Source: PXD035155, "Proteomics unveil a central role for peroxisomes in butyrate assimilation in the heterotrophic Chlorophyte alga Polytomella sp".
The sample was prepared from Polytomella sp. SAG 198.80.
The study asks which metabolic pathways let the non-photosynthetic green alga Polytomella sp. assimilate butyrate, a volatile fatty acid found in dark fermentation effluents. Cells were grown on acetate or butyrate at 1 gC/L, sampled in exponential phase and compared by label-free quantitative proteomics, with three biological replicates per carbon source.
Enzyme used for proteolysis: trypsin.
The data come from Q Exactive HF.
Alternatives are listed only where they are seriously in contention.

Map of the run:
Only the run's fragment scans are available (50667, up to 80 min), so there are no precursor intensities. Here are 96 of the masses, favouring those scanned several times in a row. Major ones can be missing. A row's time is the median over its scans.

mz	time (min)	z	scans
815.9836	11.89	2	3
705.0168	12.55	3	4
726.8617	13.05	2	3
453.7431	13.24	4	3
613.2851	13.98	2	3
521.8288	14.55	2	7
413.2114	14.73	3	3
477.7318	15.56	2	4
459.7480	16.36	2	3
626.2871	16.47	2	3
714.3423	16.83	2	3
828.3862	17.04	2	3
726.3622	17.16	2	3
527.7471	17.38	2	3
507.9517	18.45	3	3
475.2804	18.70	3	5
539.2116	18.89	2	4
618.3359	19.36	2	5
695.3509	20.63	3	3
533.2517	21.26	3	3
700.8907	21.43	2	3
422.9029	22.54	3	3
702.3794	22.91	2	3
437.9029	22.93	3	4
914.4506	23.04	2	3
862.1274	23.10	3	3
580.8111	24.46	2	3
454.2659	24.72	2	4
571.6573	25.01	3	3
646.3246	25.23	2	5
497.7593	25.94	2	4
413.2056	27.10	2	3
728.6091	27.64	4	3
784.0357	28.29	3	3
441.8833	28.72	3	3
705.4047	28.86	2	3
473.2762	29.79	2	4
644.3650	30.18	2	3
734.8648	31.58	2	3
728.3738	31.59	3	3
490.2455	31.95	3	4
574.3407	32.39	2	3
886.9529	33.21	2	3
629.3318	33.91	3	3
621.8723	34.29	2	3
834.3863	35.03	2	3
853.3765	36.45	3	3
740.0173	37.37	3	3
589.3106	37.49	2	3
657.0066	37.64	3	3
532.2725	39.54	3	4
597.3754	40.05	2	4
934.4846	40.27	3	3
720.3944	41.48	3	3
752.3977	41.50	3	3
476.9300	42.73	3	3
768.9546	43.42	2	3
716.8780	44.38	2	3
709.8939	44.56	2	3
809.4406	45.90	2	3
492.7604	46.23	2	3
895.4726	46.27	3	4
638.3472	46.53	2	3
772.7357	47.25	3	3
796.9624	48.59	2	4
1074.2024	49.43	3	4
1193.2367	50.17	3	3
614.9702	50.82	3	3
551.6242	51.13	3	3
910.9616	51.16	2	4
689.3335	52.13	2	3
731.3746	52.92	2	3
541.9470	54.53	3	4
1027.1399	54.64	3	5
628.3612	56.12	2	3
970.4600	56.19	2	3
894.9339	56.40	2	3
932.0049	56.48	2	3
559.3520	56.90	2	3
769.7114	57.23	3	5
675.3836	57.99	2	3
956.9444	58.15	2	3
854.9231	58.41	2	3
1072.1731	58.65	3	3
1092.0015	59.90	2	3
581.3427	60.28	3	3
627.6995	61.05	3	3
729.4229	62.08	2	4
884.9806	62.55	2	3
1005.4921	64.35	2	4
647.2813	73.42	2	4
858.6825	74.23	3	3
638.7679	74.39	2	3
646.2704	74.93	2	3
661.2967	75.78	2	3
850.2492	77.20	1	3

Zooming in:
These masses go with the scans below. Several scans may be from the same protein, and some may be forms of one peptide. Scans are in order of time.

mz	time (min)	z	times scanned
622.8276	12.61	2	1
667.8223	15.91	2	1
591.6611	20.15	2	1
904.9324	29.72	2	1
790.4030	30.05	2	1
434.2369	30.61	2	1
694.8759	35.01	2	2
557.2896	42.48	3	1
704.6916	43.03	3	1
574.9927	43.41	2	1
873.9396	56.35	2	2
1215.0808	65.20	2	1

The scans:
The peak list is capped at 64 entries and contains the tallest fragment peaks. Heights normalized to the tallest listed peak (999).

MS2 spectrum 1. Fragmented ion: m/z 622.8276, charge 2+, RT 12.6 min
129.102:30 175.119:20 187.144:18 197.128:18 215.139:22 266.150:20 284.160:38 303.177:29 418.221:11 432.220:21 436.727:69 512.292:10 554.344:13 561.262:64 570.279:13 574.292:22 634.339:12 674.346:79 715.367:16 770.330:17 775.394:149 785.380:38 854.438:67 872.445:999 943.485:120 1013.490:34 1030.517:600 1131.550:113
Putative IDs: {"LTSAPTIEEQR": "firm"}
From: Betaine lipid synthase (PPAR00522_LOCUS6314, A0A7S0URH5, Polytomella parva)
Ion assignments: y1 175.12, a2 187.14, b2-H2O 197.13, b2 215.14, b3-H2O 284.16, y2 303.18, y3 432.22, y7++ 436.73, y4 561.26, internal-PTIEE 570.28, y5 674.35, y6 775.39, y7-H2O 854.44, y7 872.45, y8 943.49, y9-NH3 1013.49, y9 1030.52

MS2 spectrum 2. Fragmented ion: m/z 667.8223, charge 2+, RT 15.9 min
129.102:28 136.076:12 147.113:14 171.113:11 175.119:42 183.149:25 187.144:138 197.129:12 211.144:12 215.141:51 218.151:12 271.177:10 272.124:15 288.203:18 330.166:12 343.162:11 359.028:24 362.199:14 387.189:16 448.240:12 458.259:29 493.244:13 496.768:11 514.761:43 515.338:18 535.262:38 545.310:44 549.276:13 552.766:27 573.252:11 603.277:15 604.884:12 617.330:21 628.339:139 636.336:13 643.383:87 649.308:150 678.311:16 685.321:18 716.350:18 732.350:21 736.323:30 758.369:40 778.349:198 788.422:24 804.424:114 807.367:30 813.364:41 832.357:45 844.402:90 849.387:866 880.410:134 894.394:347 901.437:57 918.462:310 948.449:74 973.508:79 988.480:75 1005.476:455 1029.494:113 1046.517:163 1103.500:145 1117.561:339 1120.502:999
Putative IDs: {"TLDGVAENSC[Carbamidomethyl]LR": "firm"}
From: Betaine lipid synthase (PPAR00522_LOCUS6314, A0A7S0URH5, Polytomella parva)
Ion assignments: internal-VA 171.11, y1 175.12, a2 187.14, b2-H2O 197.13, b2 215.14, y2-NH3 271.18, internal-DGV 272.12, y2 288.20, b3 330.17, internal-DGVA 343.16, b4 387.19, y4 535.26, y5 649.31, y6 778.35, y7-NH3 832.36, y7 849.39, y8 948.45, y9 1005.48, y10 1120.50

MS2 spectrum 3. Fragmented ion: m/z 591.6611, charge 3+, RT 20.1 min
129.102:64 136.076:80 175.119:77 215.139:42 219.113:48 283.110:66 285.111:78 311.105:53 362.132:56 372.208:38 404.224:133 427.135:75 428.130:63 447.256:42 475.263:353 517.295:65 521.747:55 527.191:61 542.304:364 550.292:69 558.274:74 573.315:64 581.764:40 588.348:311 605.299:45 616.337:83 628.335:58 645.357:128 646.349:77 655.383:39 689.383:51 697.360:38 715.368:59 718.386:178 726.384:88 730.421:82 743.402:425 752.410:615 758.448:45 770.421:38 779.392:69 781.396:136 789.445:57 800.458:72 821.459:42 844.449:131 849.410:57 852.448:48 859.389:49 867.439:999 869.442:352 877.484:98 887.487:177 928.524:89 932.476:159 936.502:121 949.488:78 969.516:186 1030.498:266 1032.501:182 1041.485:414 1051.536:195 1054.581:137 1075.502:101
Putative IDs: {"IELGHPAPITPNQGSLK via the M+1 peak": "fair"}
From: Ribosomal RNA-processing protein 42 (PPAR00522_LOCUS2007, A0A7S0UKW6, Polytomella parva), if the peptide is right
Ion assignments: y1-H2O 129.10, a2 215.14, y7++ 372.21, b5 550.29, y6-H2O 628.34, y6 646.35, b7 718.39, y7-NH3 726.38, y7 743.40, y8 844.45, b9 928.52, y10 1054.58

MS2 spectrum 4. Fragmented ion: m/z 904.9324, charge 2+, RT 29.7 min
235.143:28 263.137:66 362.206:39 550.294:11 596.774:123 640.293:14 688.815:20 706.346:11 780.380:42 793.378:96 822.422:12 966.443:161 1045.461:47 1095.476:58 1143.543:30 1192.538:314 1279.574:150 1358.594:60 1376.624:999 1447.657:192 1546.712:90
Putative IDs: {"VYVAPSPEGETEEVFR": "firm"}
From: ArsA/GET3 Anion-transporting ATPase-like domain-containing protein (PPAR00522_LOCUS7764, A0A7S0UTW4, Polytomella parva)
Ion assignments: a2 235.14, b2 263.14, b3 362.21, y4 550.29, y10++ 596.77, y11++ 640.29, y12++ 688.82, y6 780.38, y8 966.44, y9 1095.48, y10 1192.54, y11 1279.57, y12 1376.62, y13 1447.66, y14 1546.71

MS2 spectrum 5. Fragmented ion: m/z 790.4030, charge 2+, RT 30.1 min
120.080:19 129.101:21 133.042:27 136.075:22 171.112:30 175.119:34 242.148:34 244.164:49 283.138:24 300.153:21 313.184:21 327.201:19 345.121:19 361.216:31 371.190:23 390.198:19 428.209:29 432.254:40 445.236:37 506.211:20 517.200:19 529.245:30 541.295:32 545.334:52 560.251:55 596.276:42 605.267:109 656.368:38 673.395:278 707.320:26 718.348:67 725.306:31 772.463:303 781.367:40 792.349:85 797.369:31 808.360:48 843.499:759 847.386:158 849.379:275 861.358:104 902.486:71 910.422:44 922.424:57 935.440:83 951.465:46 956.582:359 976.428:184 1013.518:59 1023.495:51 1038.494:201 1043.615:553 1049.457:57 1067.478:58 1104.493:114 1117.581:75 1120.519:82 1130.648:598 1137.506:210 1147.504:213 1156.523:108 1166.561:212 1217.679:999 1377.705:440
Putative IDs: {"TTC[Carbamidomethyl]SSSLAVQLASVR": "firm"}
From: ArsA/GET3 Anion-transporting ATPase-like domain-containing protein (PPAR00522_LOCUS7764, A0A7S0UTW4, Polytomella parva)
Ion assignments: immonium C(cam) 133.04, internal-AV 171.11, y1 175.12, internal-QL 242.15, internal-QLA 313.18, b3-H2O 345.12, y3 361.22, y4 432.25, y5 545.33, y6-NH3 656.37, y6 673.40, y7 772.46, y8 843.50, y9 956.58, y10 1043.62, y11 1130.65, y12 1217.68, y13 1377.71

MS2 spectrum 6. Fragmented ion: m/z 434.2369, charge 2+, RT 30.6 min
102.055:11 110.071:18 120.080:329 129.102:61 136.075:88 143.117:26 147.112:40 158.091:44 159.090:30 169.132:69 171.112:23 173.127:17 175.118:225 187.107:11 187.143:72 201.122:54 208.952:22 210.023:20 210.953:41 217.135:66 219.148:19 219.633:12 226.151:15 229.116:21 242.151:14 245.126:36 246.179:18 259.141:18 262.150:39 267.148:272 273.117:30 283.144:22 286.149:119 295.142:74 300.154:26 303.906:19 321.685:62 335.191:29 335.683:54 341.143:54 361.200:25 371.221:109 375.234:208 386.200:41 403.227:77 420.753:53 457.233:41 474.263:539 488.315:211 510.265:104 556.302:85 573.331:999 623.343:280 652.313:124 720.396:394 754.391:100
Putative IDs: {"FFVALDR": "firm"}
From: Uncharacterized protein (PPAR00522_LOCUS15548, A0A7S0VAD5, Polytomella parva)
Ion assignments: immonium F 120.08, internal-VA-CO 143.12, y1-NH3 158.09, internal-VA 171.11, y1 175.12, internal-LD-CO 201.12, internal-LD 229.12, a2 267.15, y2-NH3 273.12, b2 295.14, internal-ALD 300.15, y3-NH3 386.20, y3 403.23, y4-NH3 457.23, y4 474.26, y5-NH3 556.30, y5 573.33, y6 720.40

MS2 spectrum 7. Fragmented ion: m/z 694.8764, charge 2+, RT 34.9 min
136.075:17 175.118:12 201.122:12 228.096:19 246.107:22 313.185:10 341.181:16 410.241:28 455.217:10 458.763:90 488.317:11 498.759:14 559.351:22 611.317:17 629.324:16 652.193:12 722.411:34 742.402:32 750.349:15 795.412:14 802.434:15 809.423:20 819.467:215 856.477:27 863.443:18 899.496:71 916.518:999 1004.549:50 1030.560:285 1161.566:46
Putative IDs: {"SASLNPPYASLIR": "firm"}
From: Betaine lipid synthase (PPAR00522_LOCUS6314, A0A7S0URH5, Polytomella parva)
Ion assignments: immonium Y 136.08, y1 175.12, internal-SL 201.12, b3-H2O 228.10, b3 246.11, b4-H2O 341.18, y7++ 410.24, b5-H2O 455.22, y8++ 458.76, y4 488.32, y5 559.35, internal-PPYASL 629.32, y6 722.41, y7-NH3 802.43, y7 819.47, y8-NH3 899.50, y8 916.52, y9 1030.56

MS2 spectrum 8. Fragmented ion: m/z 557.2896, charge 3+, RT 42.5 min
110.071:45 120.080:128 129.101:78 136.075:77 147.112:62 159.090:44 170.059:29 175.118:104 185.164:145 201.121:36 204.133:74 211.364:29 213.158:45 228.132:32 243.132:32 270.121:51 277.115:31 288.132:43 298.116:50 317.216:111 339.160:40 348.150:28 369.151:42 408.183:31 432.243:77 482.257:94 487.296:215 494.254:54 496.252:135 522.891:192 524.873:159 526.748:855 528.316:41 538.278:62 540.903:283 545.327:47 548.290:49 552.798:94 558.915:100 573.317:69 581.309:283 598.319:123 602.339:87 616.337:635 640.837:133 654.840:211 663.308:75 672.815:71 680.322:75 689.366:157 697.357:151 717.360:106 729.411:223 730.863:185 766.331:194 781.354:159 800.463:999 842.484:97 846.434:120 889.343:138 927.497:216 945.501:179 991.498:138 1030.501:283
Putative IDs: {"VILM[Oxidation]DHVDWLDLGK": "good"}
From: Betaine lipid synthase (PPAR00522_LOCUS6314, A0A7S0URH5, Polytomella parva)
Ion assignments: immonium H 110.07, y1-H2O 129.10, y1 147.11, immonium W 159.09, a2 185.16, y2 204.13, b2 213.16, y3 317.22, y4 432.24, y5 545.33, y11++ 672.82, y7 846.43, y8 945.50

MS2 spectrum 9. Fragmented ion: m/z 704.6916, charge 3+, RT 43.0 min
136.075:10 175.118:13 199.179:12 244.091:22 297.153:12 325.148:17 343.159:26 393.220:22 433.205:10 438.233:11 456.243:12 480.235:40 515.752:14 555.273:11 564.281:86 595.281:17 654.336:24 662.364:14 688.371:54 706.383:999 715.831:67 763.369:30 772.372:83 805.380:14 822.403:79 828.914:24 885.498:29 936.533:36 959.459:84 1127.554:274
Putative IDs: {"ENVLIISTDPAHNLSDAFR": "firm"}
From: ArsA/GET3 Anion-transporting ATPase-like domain-containing protein (PPAR00522_LOCUS7764, A0A7S0UTW4, Polytomella parva)
Ion assignments: y1 175.12, b2 244.09, b3-H2O 325.15, b3 343.16, y3 393.22, b4-H2O 438.23, b4 456.24, y8++ 480.24, y9++ 515.75, y10-H2O++ 555.27, y10++ 564.28, y5 595.28, y13++ 715.83, y14-H2O++ 763.37, y14++ 772.37, y7-NH3 805.38, y7 822.40, y15++ 828.91, y8 959.46, y10 1127.55

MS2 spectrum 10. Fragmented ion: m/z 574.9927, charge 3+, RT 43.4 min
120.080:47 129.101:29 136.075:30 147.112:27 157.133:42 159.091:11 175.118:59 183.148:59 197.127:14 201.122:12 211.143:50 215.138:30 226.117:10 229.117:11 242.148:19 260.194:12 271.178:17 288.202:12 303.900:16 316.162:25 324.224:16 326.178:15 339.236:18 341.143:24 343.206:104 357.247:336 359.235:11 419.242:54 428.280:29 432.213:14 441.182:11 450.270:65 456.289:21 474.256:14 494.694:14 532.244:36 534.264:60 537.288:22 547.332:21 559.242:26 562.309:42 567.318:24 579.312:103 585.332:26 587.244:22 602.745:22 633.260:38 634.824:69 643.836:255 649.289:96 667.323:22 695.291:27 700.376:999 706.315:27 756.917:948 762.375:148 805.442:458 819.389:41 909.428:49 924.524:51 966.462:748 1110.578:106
Putative IDs: {"LPLLEEEVRGVEALR": "firm"}
From: ArsA/GET3 Anion-transporting ATPase-like domain-containing protein (PPAR00522_LOCUS7764, A0A7S0UTW4, Polytomella parva)
Ion assignments: y1 175.12, a2 183.15, internal-EV-CO 201.12, b2 211.14, internal-EV 229.12, y2-NH3 271.18, y2 288.20, b3 324.22, y3 359.24, y8++ 450.27, y10++ 579.31, y11-H2O++ 634.82, y11++ 643.84, y12++ 700.38, y13++ 756.92, y14++ 805.44
Probably co-isolated: AIGFIDDMIR (2+, m/z 575.80): b3 242.15, y3 419.24, y4 534.26, y5 649.29, y6 762.38, y8 966.46

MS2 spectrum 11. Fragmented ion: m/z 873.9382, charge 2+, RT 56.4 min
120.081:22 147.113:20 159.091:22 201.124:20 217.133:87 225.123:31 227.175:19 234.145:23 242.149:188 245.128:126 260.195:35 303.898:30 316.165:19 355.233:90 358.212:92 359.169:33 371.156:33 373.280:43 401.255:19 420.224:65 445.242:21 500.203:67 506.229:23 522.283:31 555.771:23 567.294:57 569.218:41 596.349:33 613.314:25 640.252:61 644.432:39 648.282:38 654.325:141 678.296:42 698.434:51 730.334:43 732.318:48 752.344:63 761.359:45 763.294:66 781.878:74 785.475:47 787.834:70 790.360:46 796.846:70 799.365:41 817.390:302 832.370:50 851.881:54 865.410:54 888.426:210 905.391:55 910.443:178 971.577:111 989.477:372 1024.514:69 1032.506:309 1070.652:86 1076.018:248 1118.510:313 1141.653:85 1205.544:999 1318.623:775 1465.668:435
Putative IDs: {"LAPFLSETAYSFWSK": "firm"}
From: Betaine lipid synthase (PPAR00522_LOCUS6314, A0A7S0URH5, Polytomella parva)
Ion assignments: immonium F 120.08, y1 147.11, immonium W 159.09, internal-LS 201.12, internal-PF-CO 217.13, y2 234.15, internal-PF 245.13, internal-APF 316.17, internal-PFL 358.21, y3 420.22, internal-PFLS 445.24, y4 567.29, y5 654.33, y13++ 781.88, y6 817.39, y7 888.43, y8 989.48, y9 1118.51, y10 1205.54, y11 1318.62

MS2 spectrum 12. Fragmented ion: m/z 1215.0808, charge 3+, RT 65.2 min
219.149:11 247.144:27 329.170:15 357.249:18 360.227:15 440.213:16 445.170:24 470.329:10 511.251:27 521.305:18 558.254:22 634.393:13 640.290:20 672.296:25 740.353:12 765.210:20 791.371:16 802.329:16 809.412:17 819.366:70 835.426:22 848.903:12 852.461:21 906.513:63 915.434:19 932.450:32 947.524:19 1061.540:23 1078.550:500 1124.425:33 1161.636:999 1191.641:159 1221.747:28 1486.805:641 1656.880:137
Putative IDs: none found

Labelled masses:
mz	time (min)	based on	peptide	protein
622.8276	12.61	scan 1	LTSAPTIEEQR	Betaine lipid synthase (A0A7S0URH5)
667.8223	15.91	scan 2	TLDGVAENSC[Carbamidomethyl]LR	Betaine lipid synthase (A0A7S0URH5)
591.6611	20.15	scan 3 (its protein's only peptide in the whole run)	IELGHPAPITPNQGSLK via the M+1 peak (uncertain)	Ribosomal RNA-processing protein 42 (A0A7S0UKW6), if the peptide is right (rests on one peptide)
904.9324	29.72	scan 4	VYVAPSPEGETEEVFR	ArsA/GET3 Anion-transporting ATPase-like domain-containing protein (A0A7S0UTW4)
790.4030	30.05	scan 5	TTC[Carbamidomethyl]SSSLAVQLASVR	ArsA/GET3 Anion-transporting ATPase-like domain-containing protein (A0A7S0UTW4)
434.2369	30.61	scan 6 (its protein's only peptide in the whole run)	FFVALDR	Uncharacterized protein (A0A7S0VAD5) (rests on one peptide)
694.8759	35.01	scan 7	SASLNPPYASLIR	Betaine lipid synthase (A0A7S0URH5)
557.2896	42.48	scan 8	VILM[Oxidation]DHVDWLDLGK	Betaine lipid synthase (A0A7S0URH5)
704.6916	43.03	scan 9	ENVLIISTDPAHNLSDAFR	ArsA/GET3 Anion-transporting ATPase-like domain-containing protein (A0A7S0UTW4)
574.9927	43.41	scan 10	LPLLEEEVRGVEALR	ArsA/GET3 Anion-transporting ATPase-like domain-containing protein (A0A7S0UTW4)
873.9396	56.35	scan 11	LAPFLSETAYSFWSK	Betaine lipid synthase (A0A7S0URH5)
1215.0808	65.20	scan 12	unknown	-

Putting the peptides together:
- Scans 1, 2, 7, 8 and 11: 5 peptides of Betaine lipid synthase (PPAR00522_LOCUS6314, A0A7S0URH5, Polytomella parva). These scans cover residues 389-403, 441-451, 516-527, 585-598 and 620-632 of its 677 residues.
- Scans 4, 5, 9 and 10: 4 peptides of ArsA/GET3 Anion-transporting ATPase-like domain-containing protein (PPAR00522_LOCUS7764, A0A7S0UTW4, Polytomella parva). These scans cover residues 32-65, 296-310 and 319-334 of its 353 residues.